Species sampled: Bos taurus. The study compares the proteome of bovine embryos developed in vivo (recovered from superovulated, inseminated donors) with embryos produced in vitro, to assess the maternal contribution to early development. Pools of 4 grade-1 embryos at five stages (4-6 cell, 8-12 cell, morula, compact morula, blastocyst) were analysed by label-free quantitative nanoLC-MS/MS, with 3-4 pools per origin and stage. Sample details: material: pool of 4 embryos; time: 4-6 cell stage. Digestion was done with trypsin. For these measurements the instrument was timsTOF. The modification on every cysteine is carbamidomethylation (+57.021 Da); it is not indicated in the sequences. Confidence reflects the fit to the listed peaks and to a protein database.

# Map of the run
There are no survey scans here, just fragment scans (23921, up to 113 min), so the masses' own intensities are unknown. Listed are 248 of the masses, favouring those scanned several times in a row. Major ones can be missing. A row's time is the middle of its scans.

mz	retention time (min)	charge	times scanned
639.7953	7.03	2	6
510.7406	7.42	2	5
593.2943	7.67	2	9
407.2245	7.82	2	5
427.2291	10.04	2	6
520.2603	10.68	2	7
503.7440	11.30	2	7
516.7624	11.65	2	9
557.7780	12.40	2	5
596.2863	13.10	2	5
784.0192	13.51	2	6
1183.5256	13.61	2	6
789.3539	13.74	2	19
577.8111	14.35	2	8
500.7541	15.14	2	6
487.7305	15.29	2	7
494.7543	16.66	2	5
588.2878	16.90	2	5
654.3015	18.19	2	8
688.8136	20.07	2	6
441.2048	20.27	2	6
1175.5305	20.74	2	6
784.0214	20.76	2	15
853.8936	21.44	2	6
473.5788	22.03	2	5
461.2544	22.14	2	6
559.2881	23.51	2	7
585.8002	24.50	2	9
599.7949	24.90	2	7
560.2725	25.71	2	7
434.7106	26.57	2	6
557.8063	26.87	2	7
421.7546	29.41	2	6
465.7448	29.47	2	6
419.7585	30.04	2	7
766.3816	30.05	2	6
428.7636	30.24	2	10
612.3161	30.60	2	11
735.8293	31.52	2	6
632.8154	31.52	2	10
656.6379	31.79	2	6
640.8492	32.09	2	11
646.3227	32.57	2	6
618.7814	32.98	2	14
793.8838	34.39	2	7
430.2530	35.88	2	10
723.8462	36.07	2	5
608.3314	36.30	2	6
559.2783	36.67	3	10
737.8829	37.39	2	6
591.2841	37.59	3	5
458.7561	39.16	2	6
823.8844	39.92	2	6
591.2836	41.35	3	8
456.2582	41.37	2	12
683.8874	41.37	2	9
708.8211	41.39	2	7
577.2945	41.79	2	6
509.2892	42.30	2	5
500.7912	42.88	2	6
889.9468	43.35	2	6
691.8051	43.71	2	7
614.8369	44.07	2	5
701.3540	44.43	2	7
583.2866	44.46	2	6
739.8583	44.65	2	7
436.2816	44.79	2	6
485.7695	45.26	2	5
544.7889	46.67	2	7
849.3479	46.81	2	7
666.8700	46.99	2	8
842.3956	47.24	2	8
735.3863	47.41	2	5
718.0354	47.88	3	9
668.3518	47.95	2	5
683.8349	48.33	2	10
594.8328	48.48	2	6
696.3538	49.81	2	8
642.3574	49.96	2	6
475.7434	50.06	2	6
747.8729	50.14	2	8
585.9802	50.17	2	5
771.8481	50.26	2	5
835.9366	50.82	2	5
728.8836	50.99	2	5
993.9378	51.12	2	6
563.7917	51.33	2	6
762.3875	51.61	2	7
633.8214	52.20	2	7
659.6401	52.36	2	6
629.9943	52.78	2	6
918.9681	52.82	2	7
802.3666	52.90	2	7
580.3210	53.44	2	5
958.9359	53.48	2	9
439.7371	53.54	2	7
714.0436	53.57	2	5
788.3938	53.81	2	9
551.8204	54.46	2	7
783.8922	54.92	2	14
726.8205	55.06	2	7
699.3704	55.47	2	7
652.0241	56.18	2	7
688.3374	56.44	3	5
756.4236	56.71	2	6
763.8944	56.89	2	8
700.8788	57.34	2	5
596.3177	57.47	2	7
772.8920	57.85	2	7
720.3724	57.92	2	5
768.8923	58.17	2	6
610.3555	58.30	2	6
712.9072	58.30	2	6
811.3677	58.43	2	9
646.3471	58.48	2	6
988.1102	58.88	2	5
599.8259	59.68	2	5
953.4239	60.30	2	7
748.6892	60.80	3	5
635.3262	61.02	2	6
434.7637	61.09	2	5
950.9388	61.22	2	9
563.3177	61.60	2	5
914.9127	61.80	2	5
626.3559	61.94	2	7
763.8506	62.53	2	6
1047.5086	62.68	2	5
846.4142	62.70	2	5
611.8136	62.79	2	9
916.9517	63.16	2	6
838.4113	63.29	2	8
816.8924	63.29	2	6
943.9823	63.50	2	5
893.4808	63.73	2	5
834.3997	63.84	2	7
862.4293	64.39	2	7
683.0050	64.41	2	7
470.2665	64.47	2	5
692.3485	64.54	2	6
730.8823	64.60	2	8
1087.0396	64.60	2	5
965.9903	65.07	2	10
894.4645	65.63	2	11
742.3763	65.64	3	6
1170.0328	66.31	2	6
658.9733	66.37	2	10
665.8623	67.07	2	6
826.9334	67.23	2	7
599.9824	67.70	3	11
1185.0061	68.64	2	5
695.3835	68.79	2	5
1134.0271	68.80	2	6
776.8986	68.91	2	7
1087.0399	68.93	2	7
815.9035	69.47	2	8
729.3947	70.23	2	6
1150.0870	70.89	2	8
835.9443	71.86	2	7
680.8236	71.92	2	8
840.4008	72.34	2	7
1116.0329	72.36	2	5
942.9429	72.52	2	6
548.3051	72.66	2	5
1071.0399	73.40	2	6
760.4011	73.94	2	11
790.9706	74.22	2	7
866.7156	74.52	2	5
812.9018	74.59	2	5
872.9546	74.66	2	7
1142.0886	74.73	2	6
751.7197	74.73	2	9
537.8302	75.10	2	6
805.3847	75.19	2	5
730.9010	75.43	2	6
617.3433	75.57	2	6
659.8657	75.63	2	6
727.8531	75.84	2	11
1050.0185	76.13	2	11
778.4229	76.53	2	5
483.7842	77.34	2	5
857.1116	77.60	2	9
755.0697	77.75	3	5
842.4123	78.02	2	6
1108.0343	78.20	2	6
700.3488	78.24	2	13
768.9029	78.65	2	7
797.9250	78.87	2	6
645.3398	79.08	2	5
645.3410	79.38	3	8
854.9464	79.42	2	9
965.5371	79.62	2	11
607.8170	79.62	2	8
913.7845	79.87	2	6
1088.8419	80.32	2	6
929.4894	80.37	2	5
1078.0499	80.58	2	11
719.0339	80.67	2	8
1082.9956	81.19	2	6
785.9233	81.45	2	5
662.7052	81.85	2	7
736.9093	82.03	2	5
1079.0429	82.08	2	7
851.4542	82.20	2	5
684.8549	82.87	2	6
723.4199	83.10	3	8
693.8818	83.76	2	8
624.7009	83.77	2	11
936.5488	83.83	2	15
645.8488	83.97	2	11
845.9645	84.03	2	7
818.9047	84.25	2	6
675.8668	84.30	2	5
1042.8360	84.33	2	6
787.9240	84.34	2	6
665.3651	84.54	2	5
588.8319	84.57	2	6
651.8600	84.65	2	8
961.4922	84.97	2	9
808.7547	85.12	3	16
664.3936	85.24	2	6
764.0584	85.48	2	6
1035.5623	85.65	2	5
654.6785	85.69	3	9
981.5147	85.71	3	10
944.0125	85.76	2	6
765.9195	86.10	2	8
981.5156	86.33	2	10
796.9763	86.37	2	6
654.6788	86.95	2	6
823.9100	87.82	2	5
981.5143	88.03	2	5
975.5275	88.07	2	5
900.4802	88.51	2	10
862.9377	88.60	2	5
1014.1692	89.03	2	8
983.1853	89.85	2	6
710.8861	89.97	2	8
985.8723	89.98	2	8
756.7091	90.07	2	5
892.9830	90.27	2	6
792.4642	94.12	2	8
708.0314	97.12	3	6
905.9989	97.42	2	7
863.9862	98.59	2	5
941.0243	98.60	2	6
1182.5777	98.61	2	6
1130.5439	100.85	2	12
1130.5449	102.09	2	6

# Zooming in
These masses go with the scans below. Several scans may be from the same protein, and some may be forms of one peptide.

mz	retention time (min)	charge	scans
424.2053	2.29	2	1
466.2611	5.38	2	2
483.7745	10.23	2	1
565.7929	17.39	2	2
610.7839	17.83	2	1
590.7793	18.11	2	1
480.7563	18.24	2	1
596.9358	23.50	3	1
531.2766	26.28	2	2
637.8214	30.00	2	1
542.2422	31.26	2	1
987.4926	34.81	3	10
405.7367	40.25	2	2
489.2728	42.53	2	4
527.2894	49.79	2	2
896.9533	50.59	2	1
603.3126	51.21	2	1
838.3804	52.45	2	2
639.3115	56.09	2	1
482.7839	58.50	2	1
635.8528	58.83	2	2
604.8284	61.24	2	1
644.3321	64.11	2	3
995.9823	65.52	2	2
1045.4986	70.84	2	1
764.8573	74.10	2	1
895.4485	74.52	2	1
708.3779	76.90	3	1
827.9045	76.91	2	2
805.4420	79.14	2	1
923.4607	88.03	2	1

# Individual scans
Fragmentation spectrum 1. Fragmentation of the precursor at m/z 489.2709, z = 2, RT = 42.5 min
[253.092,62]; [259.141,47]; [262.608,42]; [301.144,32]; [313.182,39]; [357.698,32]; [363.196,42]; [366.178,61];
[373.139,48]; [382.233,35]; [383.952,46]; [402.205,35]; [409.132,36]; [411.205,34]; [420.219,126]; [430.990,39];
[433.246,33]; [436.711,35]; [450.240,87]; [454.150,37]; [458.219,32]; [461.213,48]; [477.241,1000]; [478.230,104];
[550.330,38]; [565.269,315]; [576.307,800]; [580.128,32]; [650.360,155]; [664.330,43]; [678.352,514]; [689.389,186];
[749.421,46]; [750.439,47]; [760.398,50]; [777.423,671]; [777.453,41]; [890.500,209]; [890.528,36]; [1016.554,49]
Fragment assignments:
y4: 450.240
y5: 565.269
y6: 678.352
y7: 777.423
y8: 890.500
y7-NH3: 760.398
First choice: SIVLDMATK, almost certain
Protein: Bromodomain and WD repeat-containing protein 3 (BRWD3, A0AAA9S7U5)

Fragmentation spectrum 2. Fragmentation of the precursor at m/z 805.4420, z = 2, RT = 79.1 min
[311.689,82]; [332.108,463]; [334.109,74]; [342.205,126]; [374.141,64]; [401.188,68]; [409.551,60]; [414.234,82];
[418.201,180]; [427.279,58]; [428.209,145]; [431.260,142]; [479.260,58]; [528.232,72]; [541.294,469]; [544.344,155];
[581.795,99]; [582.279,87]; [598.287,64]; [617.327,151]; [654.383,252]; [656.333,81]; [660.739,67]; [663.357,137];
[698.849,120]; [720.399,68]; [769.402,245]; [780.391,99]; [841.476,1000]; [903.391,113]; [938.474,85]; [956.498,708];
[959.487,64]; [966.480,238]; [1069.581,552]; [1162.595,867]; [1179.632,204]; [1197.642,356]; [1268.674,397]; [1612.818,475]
Fragment assignments:
y4: 431.260
y5: 544.344
y8: 841.476
y9: 956.498
y10: 1069.581
y11: 1197.642
y12: 1268.674
b3: 342.205
b5: 541.294
b6: 654.383
b7: 769.402
b11: 1179.632
y4-NH3: 414.234
b11-NH3: 1162.595
First choice: IDIAQLDPEALGNIK, almost certain
Protein: Borealin (CDCA8, A4IFM5)

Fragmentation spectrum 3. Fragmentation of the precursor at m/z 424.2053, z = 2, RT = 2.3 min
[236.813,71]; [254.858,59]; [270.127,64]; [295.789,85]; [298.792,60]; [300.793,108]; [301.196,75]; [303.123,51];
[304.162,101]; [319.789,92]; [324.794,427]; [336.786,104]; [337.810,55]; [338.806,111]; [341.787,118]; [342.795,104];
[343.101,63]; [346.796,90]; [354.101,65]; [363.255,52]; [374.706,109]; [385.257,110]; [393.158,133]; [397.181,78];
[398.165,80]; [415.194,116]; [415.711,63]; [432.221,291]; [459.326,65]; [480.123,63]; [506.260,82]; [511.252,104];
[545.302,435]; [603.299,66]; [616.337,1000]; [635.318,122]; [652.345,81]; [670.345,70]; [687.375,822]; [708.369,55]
Fragment assignments:
y2: 304.162
y3: 432.221
y4: 545.302
y5: 616.337
y6: 687.375
y3-NH3: 415.194
y6-NH3: 670.345
First choice: CAALQER, almost certain
Protein: TACC3 protein (TACC3, A6QL93)

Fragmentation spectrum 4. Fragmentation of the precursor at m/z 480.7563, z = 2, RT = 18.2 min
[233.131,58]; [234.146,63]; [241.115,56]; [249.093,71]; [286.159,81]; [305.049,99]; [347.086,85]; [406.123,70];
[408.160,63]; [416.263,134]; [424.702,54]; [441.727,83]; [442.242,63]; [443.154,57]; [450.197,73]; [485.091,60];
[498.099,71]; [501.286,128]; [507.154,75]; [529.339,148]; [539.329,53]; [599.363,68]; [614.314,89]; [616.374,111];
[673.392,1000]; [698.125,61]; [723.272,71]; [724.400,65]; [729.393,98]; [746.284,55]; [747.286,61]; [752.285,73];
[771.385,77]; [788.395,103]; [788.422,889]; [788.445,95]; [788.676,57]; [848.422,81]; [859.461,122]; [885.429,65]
Fragment assignments:
y3: 416.263
y4: 529.339
y5: 616.374
y6: 673.392
y7: 788.422
y8: 859.461
y7-NH3: 771.385
First choice: TADGSLQIR, almost certain
Protein: Fragile X messenger ribonucleoprotein 1 (FMR1, A0A3Q1LTC7)

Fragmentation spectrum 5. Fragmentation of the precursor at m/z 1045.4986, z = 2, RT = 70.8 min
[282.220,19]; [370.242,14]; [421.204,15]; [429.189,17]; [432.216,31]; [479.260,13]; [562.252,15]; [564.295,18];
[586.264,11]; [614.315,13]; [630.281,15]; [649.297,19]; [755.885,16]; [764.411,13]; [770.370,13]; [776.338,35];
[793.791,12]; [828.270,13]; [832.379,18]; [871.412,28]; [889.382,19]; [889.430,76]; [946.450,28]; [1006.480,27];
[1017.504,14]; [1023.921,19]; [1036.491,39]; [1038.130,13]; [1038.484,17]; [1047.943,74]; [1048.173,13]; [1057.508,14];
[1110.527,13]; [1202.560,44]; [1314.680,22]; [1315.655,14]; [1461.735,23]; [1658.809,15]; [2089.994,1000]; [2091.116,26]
Fragment assignments:
y3: 432.216
y11: 1314.680
y12: 1461.735
b7: 776.338
b8: 889.430
b9: 946.450
b15: 1658.809
y6-NH3: 770.370
b8-H2O: 871.412
prec-H2O 2+: 1036.491
prec: 2089.994
First choice: TPETAEFLGEDLQQVEQR, highly likely
Protein: SH3 domain binding protein 1 (SH3BP1, E1BH11)

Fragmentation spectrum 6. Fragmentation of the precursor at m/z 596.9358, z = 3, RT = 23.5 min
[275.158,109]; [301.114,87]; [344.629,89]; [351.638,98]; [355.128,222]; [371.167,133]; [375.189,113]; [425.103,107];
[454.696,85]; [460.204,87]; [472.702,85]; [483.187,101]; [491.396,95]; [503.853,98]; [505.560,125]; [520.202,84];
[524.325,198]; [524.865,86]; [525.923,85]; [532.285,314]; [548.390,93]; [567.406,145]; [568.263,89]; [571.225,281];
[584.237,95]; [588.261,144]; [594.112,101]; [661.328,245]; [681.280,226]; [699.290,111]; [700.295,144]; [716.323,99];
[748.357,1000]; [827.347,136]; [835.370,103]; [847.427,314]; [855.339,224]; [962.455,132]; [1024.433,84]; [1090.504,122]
Fragment assignments:
y4: 532.285
y5: 661.328
y6: 748.357
y7: 847.427
y8: 962.455
y9: 1090.504
b5: 571.225
b6: 699.290
b7: 827.347
b6-H2O: 681.280
First choice: SPEEQQQDVSEFTHK, almost certain
Protein: Ubiquitin carboxyl-terminal hydrolase 28 (USP28, A0A3Q1MAA7)

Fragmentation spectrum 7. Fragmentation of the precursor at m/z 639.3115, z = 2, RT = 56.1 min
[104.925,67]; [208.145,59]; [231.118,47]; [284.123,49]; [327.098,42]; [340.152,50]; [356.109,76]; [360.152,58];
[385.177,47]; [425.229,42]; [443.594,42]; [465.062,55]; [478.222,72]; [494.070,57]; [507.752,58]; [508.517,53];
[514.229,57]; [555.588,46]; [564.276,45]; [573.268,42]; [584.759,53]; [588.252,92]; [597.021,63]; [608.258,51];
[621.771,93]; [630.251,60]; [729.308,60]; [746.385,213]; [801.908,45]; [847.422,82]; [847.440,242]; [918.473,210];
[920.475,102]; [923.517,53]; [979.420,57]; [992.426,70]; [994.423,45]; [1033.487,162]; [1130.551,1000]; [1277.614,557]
Fragment assignments:
y6: 746.385
y7: 847.440
y8: 918.473
y9: 1033.487
y10: 1130.551
b3: 360.152
b5-H2O: 514.229
prec: 1277.614
internal PDA: 284.123
First choice: FPDATEDELLK, almost certain
Protein: IQ motif containing GTPase activating protein 2 (IQGAP2, A0AAA9TH36)

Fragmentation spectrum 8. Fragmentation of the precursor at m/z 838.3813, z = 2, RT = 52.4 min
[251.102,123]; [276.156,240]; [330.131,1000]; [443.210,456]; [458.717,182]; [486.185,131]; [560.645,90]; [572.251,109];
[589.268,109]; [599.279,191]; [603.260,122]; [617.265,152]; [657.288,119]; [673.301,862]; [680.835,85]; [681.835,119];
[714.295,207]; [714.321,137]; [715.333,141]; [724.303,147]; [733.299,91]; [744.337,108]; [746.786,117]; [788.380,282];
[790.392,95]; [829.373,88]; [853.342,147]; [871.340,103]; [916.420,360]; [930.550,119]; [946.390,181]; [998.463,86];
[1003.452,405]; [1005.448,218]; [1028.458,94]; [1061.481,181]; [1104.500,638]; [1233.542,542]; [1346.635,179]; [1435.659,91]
Fragment assignments:
y2: 276.156
y5: 617.265
y8: 916.420
y8 2+: 458.717
y9: 1003.452
y10: 1104.500
y11: 1233.542
y12: 1346.635
b3: 330.131
b4: 443.210
b5: 572.251
b6: 673.301
b9: 946.390
prec-H2O 2+: 829.373
First choice: [Acetyl]-SAELETSEGLDEPEK, almost certain
Protein: heme oxygenase (biliverdin-producing) (HMOX2, F1MTY9)

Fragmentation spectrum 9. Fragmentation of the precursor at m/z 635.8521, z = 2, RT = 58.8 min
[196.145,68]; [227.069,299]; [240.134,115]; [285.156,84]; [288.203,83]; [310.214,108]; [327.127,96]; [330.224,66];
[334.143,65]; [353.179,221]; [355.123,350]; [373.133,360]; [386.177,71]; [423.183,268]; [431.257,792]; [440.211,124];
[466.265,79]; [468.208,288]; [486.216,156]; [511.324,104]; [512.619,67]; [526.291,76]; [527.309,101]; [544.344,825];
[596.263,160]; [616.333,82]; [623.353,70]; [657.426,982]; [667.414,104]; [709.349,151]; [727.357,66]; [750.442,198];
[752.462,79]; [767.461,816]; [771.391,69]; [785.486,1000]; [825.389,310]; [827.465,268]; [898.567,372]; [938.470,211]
Fragment assignments:
y4: 431.257
y5: 544.344
y6: 657.426
y7: 785.486
y8: 898.567
b3: 373.133
b4: 486.216
b6: 727.357
b3-H2O: 355.123
b4-H2O: 468.208
b5-H2O: 596.263
b6-H2O: 709.349
internal IGN: 285.156
First choice: EDQIQLIGNLK, almost certain
Protein: Talin 2 (TLN2, F1MQI1)

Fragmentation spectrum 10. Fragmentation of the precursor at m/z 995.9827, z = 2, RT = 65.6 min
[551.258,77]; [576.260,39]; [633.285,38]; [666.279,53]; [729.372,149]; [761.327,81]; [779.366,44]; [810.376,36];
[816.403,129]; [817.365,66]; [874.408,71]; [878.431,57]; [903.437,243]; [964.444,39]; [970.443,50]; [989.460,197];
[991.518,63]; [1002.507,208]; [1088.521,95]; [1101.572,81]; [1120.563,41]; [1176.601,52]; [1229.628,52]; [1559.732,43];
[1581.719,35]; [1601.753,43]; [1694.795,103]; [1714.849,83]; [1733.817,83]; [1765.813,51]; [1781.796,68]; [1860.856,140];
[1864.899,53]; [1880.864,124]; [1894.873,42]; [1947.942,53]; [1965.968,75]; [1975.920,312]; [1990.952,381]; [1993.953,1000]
Fragment assignments:
y7: 729.372
y8: 816.403
y9: 903.437
y10: 1002.507
y11: 1101.572
y12: 1229.628
y16: 1601.753
y17: 1714.849
b5: 576.260
b6: 633.285
b9: 989.460
b10: 1088.521
prec: 1990.952
First choice: EFLDAGEQVVSSPADVAEK, almost certain
Protein: 3-hydroxyisobutyrate dehydrogenase, mitochondrial (HIBADH, Q2HJD7)

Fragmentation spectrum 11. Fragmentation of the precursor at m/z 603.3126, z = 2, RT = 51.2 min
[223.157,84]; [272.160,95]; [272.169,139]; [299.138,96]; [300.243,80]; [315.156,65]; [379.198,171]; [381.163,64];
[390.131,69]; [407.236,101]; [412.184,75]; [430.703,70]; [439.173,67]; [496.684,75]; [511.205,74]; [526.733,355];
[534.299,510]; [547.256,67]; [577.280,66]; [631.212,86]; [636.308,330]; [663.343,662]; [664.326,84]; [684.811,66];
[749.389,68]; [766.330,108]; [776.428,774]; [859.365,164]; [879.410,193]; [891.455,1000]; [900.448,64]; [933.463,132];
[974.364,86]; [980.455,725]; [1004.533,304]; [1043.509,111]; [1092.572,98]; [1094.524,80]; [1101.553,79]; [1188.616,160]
Fragment assignments:
y2: 272.169
y4: 534.299
y5: 663.343
y6: 776.428
y7: 891.455
y8: 1004.533
b4-H2O: 412.184
First choice: NSIDLEYVPR, almost certain
Protein: Leucine rich repeat and Ig domain containing 2 (LINGO2, A0AAA9SHP1)

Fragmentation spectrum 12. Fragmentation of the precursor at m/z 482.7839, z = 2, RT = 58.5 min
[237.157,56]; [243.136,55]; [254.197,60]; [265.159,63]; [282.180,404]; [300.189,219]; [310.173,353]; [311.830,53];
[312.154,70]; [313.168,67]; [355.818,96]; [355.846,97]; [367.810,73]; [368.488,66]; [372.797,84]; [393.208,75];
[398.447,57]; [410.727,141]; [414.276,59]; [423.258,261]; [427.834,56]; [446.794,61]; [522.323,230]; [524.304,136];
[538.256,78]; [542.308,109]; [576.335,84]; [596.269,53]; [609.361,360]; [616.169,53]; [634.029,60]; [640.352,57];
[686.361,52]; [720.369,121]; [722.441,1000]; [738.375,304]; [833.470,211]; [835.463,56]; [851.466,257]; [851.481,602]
Fragment assignments:
y2: 310.173
y3: 423.258
y4: 522.323
y5: 609.361
y6: 722.441
y7: 851.481
b2: 243.136
b5: 542.308
y7-H2O: 833.470
b5-H2O: 524.304
internal LSV-H2O: 282.180
internal LSV: 300.189
First choice: LELSVLYK, highly likely
Protein: Ubiquitin thioesterase (OTUB1, Q3T0Y1)

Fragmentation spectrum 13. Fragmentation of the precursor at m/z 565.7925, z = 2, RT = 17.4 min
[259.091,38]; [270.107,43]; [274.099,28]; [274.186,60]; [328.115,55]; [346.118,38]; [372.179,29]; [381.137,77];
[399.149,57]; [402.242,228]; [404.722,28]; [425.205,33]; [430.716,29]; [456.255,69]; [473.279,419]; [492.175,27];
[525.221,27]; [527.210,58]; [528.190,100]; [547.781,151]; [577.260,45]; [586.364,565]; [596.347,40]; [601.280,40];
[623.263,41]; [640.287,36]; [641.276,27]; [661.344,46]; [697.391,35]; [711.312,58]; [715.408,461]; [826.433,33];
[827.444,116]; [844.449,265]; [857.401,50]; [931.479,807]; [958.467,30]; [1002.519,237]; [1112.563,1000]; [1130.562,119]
Fragment assignments:
y2: 274.186
y3: 402.242
y4: 473.279
y5: 586.364
y6: 715.408
y7: 844.449
y8: 931.479
y9: 1002.519
b8: 857.401
y4-NH3: 456.255
y6-H2O: 697.391
y7-H2O: 826.433
b3-NH3: 270.107
b4-NH3: 399.149
b5-H2O: 527.210
b5-NH3: 528.190
b6-H2O: 640.287
b6-NH3: 641.276
internal EE: 259.091
First choice: QASEEIAQVR, almost certain
Protein: TACC3 protein (TACC3, A6QL93)

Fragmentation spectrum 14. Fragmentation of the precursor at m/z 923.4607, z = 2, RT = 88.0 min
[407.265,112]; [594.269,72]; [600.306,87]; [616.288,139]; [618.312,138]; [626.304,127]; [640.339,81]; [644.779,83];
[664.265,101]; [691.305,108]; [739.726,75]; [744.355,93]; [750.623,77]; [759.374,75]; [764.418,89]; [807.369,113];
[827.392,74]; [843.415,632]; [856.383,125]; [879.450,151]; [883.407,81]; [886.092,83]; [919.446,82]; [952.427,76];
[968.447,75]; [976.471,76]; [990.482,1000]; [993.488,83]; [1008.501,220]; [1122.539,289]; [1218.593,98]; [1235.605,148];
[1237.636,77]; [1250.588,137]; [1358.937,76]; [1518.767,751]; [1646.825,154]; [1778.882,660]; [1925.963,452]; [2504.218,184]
Fragment assignments: no assignments
First choice: no peptide assigned

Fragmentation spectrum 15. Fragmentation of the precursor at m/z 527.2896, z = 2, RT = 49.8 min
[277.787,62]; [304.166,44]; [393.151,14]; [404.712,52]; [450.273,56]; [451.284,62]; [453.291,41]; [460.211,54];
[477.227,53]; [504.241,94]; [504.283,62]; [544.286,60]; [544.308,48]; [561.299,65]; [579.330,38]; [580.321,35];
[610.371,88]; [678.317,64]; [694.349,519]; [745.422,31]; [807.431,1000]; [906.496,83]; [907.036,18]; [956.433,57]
Fragment assignments:
y2: 304.166
y4: 579.330
y5: 694.349
y6: 807.431
internal LDFK: 504.283
First choice: VFLDFKER, highly likely
Protein: Guanine nucleotide exchange factor VAV2 (VAV2, F1N6T8)

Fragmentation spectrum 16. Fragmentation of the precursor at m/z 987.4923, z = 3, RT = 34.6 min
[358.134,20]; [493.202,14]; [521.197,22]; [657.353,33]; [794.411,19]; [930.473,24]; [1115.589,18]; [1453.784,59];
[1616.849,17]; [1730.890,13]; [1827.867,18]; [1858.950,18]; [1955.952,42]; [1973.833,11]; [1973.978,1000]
Fragment assignments: no assignments
First choice: no peptide assigned
Seems to contain ions of: DQNYPGAIAIHHPNVAEK, 2+, precursor 987.50. Ions: b3 358.134, b4 521.197, y6 657.353, y7 794.411, y10 1115.589, y14 1453.784, y15 1616.849, y16 1730.890, b17 1827.867, y17 1858.950

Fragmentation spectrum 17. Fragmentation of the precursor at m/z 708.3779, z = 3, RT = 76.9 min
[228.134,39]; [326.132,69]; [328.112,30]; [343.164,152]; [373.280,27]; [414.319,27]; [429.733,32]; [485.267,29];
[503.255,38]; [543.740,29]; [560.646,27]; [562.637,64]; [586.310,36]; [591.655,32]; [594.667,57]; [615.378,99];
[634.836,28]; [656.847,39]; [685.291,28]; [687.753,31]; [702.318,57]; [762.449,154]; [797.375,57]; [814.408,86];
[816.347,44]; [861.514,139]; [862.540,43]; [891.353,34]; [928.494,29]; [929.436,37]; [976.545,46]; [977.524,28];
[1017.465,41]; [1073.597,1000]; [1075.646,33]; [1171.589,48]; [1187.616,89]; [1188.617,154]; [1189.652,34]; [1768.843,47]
Fragment assignments: no assignments
First choice: unidentified

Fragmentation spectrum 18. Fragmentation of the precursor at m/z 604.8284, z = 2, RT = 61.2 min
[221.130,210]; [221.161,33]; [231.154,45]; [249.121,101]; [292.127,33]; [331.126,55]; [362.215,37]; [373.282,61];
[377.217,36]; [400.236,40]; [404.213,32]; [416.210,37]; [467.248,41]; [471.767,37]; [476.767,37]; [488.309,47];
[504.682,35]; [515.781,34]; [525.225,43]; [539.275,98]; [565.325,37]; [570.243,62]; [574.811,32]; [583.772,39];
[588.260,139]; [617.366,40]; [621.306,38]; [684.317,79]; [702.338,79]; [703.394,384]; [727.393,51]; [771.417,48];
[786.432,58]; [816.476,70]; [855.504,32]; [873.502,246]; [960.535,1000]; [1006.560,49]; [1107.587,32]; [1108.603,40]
Fragment assignments:
y3: 373.282
y4: 488.309
y6: 703.394
y7: 816.476
y8: 873.502
y9: 960.535
y10: 1107.587
b2: 249.121
y7-NH3 2+: 400.236
y8-H2O: 855.504
y9-H2O 2+: 471.767
a2: 221.130
internal FSG: 292.127
internal SQD: 331.126
First choice: TFSGLSQDLLK, almost certain
Protein: Caprin family member 2 (CAPRIN2, A0A3Q1MWB6)

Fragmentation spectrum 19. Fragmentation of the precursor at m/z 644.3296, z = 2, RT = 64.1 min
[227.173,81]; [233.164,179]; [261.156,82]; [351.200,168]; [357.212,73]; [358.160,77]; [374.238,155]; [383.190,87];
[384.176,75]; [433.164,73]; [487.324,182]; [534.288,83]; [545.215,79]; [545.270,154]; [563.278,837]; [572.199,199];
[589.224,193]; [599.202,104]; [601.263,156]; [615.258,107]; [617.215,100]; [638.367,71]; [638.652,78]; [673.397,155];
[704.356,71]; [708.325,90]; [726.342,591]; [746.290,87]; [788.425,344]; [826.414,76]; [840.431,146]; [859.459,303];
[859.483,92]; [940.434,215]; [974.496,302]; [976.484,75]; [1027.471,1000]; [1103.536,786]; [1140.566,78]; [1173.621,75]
Fragment assignments:
y2: 261.156
y3: 374.238
y4: 487.324
y5: 673.397
y6: 788.425
y7: 859.459
y8: 974.496
y9: 1103.536
b6: 615.258
y3-NH3: 357.212
internal IED: 358.160
First choice: AIEDADWILNK, almost certain
Protein: LYR motif-containing protein 9 (LYRM9, A5D7J1)

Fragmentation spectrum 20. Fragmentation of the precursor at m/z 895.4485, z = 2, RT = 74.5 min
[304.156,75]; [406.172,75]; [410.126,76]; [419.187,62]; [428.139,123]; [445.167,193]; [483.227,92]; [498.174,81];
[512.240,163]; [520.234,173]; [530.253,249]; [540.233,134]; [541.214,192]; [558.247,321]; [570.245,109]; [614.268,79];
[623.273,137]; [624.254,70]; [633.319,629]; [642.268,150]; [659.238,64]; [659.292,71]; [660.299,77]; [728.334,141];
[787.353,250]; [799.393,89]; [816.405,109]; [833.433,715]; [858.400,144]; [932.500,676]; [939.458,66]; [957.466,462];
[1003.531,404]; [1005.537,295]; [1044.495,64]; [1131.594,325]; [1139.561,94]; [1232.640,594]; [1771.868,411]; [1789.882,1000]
Fragment assignments:
y2: 304.156
y3: 419.187
y4: 520.234
y5: 633.319
y7: 833.433
y8: 932.500
y9: 1003.531
y10: 1131.594
y11: 1232.640
y15 2+: 816.405
b5: 445.167
b6: 558.247
b7: 659.292
b8: 787.353
b9: 858.400
b10: 957.466
b11: 1044.495
b5-NH3: 428.139
b6-H2O: 540.233
b6-NH3: 541.214
b7-NH3: 642.268
b10-H2O: 939.458
b12-H2O: 1139.561
a6: 530.253
prec: 1789.882
First choice: ASNGDITQAVSLLTDER, almost certain
Protein: Ubiquitin carboxyl-terminal hydrolase 28 (USP28, A0A3Q1MAA7)

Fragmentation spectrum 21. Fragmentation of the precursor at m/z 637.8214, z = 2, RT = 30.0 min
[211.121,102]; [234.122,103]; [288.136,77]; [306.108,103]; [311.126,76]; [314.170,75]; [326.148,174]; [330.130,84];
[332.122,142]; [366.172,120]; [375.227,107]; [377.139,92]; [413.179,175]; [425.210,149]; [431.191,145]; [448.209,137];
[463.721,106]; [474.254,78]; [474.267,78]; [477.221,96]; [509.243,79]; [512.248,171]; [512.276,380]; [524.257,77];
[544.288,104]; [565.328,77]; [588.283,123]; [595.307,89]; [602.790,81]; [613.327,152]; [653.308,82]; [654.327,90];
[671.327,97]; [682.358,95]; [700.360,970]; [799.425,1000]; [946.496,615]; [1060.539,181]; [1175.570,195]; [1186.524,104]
Fragment assignments:
y3: 375.227
y4: 512.276
y5: 613.327
y6: 700.360
y7: 799.425
y8: 946.496
y9: 1060.539
y10: 1175.570
y10 2+: 588.283
y6-H2O: 682.358
internal VSTH: 425.210
First choice: VDNFVSTHLDK, almost certain
Protein: Biorientation of chromosomes in cell division 1 (BOD1, F1N2T2)

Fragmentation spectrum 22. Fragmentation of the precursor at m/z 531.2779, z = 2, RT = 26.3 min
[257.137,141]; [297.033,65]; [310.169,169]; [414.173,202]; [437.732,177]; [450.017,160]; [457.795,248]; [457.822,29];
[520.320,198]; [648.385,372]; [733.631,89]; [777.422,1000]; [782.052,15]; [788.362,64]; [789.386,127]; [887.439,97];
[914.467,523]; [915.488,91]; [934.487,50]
Fragment assignments:
y4: 520.320
y5: 648.385
y6: 777.422
y7: 914.467
b3: 414.173
b6: 788.362
b7: 887.439
a2: 257.137
First choice: FHEQFVVR, almost certain
Protein: Fragile X messenger ribonucleoprotein 1 (FMR1, A0A3Q1LTC7)

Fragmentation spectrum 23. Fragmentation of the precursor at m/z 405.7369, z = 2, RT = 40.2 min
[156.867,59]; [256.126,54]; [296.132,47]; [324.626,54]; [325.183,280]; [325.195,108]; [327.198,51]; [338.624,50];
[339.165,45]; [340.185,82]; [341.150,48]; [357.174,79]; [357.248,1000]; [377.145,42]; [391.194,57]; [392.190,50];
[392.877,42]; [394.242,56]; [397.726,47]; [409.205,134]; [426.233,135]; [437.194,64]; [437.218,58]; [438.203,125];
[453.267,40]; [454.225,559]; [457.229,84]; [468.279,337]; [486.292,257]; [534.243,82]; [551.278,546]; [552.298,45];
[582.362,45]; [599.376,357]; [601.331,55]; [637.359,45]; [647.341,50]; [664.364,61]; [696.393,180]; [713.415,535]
Fragment assignments:
y3: 357.248
y4: 486.292
y5: 599.376
y6: 713.415
b3: 325.183
b4: 454.225
b5: 551.278
b6: 664.364
y4-H2O: 468.279
y6-NH3: 696.393
b4-NH3: 437.194
b5-NH3: 534.243
b6-NH3: 647.341
a4: 426.233
internal NLE-H2O: 339.165
internal LEP: 340.185
internal NLE: 357.174
internal LEPI: 453.267
First choice: PNLEPIK, almost certain
Protein: GAGE domain-containing protein (LOC100848555, A0A3Q1MN52)

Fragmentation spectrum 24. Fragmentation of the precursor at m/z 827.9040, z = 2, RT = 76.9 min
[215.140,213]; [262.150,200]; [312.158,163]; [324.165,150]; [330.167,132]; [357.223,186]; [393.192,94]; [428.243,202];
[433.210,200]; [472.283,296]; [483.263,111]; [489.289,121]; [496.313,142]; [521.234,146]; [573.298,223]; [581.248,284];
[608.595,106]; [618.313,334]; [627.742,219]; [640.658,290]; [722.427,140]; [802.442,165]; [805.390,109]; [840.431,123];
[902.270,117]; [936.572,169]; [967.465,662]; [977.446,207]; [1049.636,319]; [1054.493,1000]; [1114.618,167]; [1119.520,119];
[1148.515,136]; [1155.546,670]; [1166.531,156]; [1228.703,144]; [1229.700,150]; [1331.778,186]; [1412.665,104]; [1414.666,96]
Fragment assignments:
y2: 262.150
y5: 618.313
y7: 967.465
y8: 1054.493
y9: 1155.546
y12: 1412.665
b3: 330.167
b10: 1166.531
y3-H2O: 357.223
b3-H2O: 312.158
b10-H2O: 1148.515
a2: 215.140
First choice: EISGLTSYWENLSR, almost certain
Protein: Tax1-binding protein 1 homolog (TAX1BP1, Q2KJE0)

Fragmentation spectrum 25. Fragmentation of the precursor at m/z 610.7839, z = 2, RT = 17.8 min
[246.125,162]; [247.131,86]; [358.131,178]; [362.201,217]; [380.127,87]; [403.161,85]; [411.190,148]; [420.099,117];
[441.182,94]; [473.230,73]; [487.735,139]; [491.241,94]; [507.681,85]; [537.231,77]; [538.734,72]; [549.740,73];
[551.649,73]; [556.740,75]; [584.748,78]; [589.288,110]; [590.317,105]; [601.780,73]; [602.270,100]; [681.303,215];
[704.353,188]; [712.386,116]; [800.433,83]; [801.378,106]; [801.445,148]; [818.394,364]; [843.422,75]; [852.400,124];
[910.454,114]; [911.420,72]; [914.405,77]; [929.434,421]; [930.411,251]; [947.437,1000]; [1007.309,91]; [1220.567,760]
Fragment assignments:
y3: 362.201
y4: 491.241
y5: 590.317
y6: 704.353
y7: 818.394
y8: 947.437
b3: 403.161
y4-H2O: 473.230
y8-H2O: 929.434
y8-NH3: 930.411
a2: 246.125
prec-NH3 2+: 602.270
internal ENN: 358.131
First choice: SWENNVESQK, highly likely
Protein: Caprin family member 2 (CAPRIN2, A0A3Q1MWB6)

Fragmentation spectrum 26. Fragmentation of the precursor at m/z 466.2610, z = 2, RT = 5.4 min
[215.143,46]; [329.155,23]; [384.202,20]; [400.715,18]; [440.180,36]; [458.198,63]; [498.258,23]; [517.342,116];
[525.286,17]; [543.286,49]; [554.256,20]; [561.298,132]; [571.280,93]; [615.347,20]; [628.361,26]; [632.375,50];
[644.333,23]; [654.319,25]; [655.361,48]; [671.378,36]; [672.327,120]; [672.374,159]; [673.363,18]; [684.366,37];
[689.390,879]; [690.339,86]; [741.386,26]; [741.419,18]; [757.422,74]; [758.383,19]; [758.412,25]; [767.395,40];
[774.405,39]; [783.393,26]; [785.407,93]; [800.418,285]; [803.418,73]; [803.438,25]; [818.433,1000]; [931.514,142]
Fragment assignments:
y4: 517.342
y5: 632.375
y6: 689.390
y7: 818.433
b5: 571.280
b6: 684.366
b7: 785.407
y5-NH3: 615.347
y6-H2O: 671.378
y6-NH3: 672.374
y7-H2O: 800.418
y7-H2O 2+: 400.715
b5-NH3: 554.256
b7-H2O: 767.395
b7-H2O 2+: 384.202
a2: 215.143
a5: 543.286
prec: 931.514
internal GDR: 329.155
internal EGDR: 458.198
First choice: LEGDRLTK, almost certain
Protein: Complement C3 (C3, Q2UVX4)

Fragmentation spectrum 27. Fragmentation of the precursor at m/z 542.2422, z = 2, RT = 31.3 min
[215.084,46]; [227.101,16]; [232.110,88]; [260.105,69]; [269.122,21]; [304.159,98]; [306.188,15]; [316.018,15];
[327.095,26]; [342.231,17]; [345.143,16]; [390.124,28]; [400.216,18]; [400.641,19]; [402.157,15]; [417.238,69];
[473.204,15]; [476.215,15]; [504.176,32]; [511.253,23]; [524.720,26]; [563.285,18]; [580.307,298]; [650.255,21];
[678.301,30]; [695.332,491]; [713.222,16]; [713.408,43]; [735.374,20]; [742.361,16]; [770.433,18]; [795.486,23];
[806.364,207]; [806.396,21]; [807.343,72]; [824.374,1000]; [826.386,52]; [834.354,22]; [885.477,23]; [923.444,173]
Fragment assignments:
y2: 304.159
y3: 417.238
y4: 580.307
y5: 695.332
y6: 824.374
y7: 923.444
b2: 260.105
b4: 504.176
y3-NH3: 400.216
y4-NH3: 563.285
y5-NH3: 678.301
y6-H2O: 806.364
y6-NH3: 807.343
a2: 232.110
First choice: CVEDYIER, almost certain
Protein: TACC3 protein (TACC3, A6QL93)

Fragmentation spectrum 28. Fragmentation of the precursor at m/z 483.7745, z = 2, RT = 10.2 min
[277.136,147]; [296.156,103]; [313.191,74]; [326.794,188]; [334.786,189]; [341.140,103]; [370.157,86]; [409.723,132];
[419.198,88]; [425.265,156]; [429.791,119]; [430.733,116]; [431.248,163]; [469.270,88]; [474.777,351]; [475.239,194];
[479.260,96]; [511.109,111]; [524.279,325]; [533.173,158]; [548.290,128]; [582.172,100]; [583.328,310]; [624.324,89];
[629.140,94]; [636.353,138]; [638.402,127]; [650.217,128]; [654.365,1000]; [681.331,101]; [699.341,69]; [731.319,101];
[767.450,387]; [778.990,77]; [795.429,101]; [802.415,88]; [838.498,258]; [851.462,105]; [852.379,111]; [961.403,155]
Fragment assignments:
y3: 425.265
y5: 583.328
y6: 654.365
y7: 767.450
y8: 838.498
b3: 313.191
y6-H2O: 636.353
b3-NH3: 296.156
b6-H2O: 524.279
prec-H2O 2+: 474.777
First choice: QALATGLHR, almost certain
Protein: Histone H1.8 (H1-8, Q3HNG7)

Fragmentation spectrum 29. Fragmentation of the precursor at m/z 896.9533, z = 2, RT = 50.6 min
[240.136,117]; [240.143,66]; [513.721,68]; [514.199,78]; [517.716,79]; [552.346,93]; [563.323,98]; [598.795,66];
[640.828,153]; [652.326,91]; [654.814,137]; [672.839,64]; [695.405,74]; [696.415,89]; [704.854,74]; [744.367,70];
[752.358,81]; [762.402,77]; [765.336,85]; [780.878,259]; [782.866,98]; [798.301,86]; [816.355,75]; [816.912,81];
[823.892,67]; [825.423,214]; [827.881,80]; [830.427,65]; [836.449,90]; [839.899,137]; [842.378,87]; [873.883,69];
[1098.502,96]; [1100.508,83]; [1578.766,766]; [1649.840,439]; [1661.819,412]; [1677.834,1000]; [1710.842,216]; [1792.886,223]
Fragment assignments:
y7: 695.405
b8: 842.378
b10: 1098.502
b12 2+: 654.814
b15: 1578.766
b16: 1677.834
b2-H2O: 240.136
b6-H2O: 652.326
b15-H2O 2+: 780.878
a16: 1649.840
prec: 1792.886
First choice: EKPDTVDGQQPLVNGVP, highly likely
Protein: Fragile X messenger ribonucleoprotein 1 (FMR1, A0A3Q1LTC7)

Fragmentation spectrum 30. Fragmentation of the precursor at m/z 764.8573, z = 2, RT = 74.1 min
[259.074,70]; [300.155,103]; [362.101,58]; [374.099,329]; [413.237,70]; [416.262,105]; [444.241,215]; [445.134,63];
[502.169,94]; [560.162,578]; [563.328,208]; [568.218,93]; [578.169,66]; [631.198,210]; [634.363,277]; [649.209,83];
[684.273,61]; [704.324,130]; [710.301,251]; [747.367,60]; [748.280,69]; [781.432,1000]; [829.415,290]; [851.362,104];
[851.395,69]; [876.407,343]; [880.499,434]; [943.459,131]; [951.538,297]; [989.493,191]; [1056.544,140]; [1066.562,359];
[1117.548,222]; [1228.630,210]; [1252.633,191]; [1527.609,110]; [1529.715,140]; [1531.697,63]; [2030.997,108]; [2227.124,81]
Fragment assignments:
y3: 416.262
y4: 563.328
y5: 634.363
y6: 781.432
y7: 880.499
y8: 951.538
y9: 1066.562
y11: 1252.633
b5: 578.169
b6: 649.209
b7: 748.280
b2-H2O: 259.074
b3-H2O: 374.099
b4-H2O: 445.134
b5-H2O: 560.162
b6-H2O: 631.198
First choice: EM[Oxidation]DADAVFAFQLR, almost certain
Protein: 3'-phosphoadenosine 5'-phosphosulfate synthase 2 (PAPSS2, A0AAA9SQ55)
Probably mixed in: DLAIQLGM[Oxidation]LDPAEK, 2+, precursor 765.39. Ions: b3 300.155, b4 413.237, y4 444.241, y8 876.407, y9 989.493, y10 1117.548

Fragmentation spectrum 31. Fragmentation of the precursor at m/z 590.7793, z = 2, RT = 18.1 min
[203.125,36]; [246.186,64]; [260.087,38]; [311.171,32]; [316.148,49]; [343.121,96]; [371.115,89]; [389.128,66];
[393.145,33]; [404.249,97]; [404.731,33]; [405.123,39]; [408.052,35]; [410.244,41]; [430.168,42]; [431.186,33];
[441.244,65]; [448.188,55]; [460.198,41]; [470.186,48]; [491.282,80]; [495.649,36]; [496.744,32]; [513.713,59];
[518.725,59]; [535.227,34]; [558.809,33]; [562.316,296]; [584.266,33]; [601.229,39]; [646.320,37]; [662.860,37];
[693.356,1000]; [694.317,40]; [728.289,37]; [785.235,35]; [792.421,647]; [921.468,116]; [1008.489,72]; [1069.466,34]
Fragment assignments:
y4: 404.249
y5: 491.282
y6: 562.316
y7: 693.356
y8: 792.421
y9: 921.468
y10: 1008.489
b3: 260.087
b4: 389.128
b4-H2O: 371.115
b5-H2O: 470.186
b6-H2O: 601.229
internal SEV: 316.148
First choice: GDSEVMASSAVK, almost certain
Protein: NAD(P)H-hydrate epimerase (NAXE, Q6QRN6)

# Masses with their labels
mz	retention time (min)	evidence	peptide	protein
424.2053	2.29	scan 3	CAALQER	TACC3
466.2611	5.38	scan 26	LEGDRLTK	C3
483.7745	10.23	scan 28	QALATGLHR	H1-8
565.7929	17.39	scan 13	QASEEIAQVR	TACC3
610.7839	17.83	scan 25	SWENNVESQK	CAPRIN2
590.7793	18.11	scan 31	GDSEVMASSAVK	NAXE
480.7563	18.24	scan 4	TADGSLQIR	FMR1
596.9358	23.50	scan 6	SPEEQQQDVSEFTHK	USP28
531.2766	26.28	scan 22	FHEQFVVR	FMR1
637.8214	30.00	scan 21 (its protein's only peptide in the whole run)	VDNFVSTHLDK	BOD1 (rests on one peptide)
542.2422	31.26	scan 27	CVEDYIER	TACC3
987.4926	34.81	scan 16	not assigned	-
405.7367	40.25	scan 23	PNLEPIK	GAGE domain-containing protein (A0A3Q1MN52)
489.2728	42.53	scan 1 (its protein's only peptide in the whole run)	SIVLDMATK	BRWD3 (rests on one peptide)
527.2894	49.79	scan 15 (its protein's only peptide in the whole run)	VFLDFKER	VAV2 (rests on one peptide)
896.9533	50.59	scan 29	EKPDTVDGQQPLVNGVP	FMR1
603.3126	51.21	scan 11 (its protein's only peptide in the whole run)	NSIDLEYVPR	LINGO2 (rests on one peptide)
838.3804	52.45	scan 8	[Acetyl]-SAELETSEGLDEPEK	HMOX2
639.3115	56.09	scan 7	FPDATEDELLK	IQGAP2
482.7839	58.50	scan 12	LELSVLYK	OTUB1
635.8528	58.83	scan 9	EDQIQLIGNLK	TLN2
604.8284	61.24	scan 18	TFSGLSQDLLK	CAPRIN2
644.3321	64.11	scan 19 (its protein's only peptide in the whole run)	AIEDADWILNK	LYRM9 (rests on one peptide)
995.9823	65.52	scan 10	EFLDAGEQVVSSPADVAEK	HIBADH
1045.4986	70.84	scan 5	TPETAEFLGEDLQQVEQR	SH3BP1
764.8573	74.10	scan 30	EM[Oxidation]DADAVFAFQLR	PAPSS2
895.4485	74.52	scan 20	ASNGDITQAVSLLTDER	USP28
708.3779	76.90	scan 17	not assigned	-
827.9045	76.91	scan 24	EISGLTSYWENLSR	TAX1BP1
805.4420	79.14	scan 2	IDIAQLDPEALGNIK	CDCA8
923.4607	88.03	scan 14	not assigned	-

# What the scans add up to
- Scans 3, 13 and 27: 3 peptides of TACC3 protein (TACC3, A6QL93). These scans cover residues 634-640, 721-728 and 749-758 of its 810 residues.
- Scans 4, 22 and 29: 3 peptides of Fragile X messenger ribonucleoprotein 1 (FMR1, A0A3Q1LTC7). These scans cover residues 407-414, 761-769 and 804-820 of its 820 residues.
- Scans 6 and 20: 2 peptides of Ubiquitin carboxyl-terminal hydrolase 28 (USP28, A0A3Q1MAA7). These scans cover residues 46-62 and 247-261 of its 1143 residues.
- Scans 18 and 25: 2 peptides of Caprin family member 2 (CAPRIN2, A0A3Q1MWB6). These scans cover residues 127-137 and 491-500 of its 1029 residues.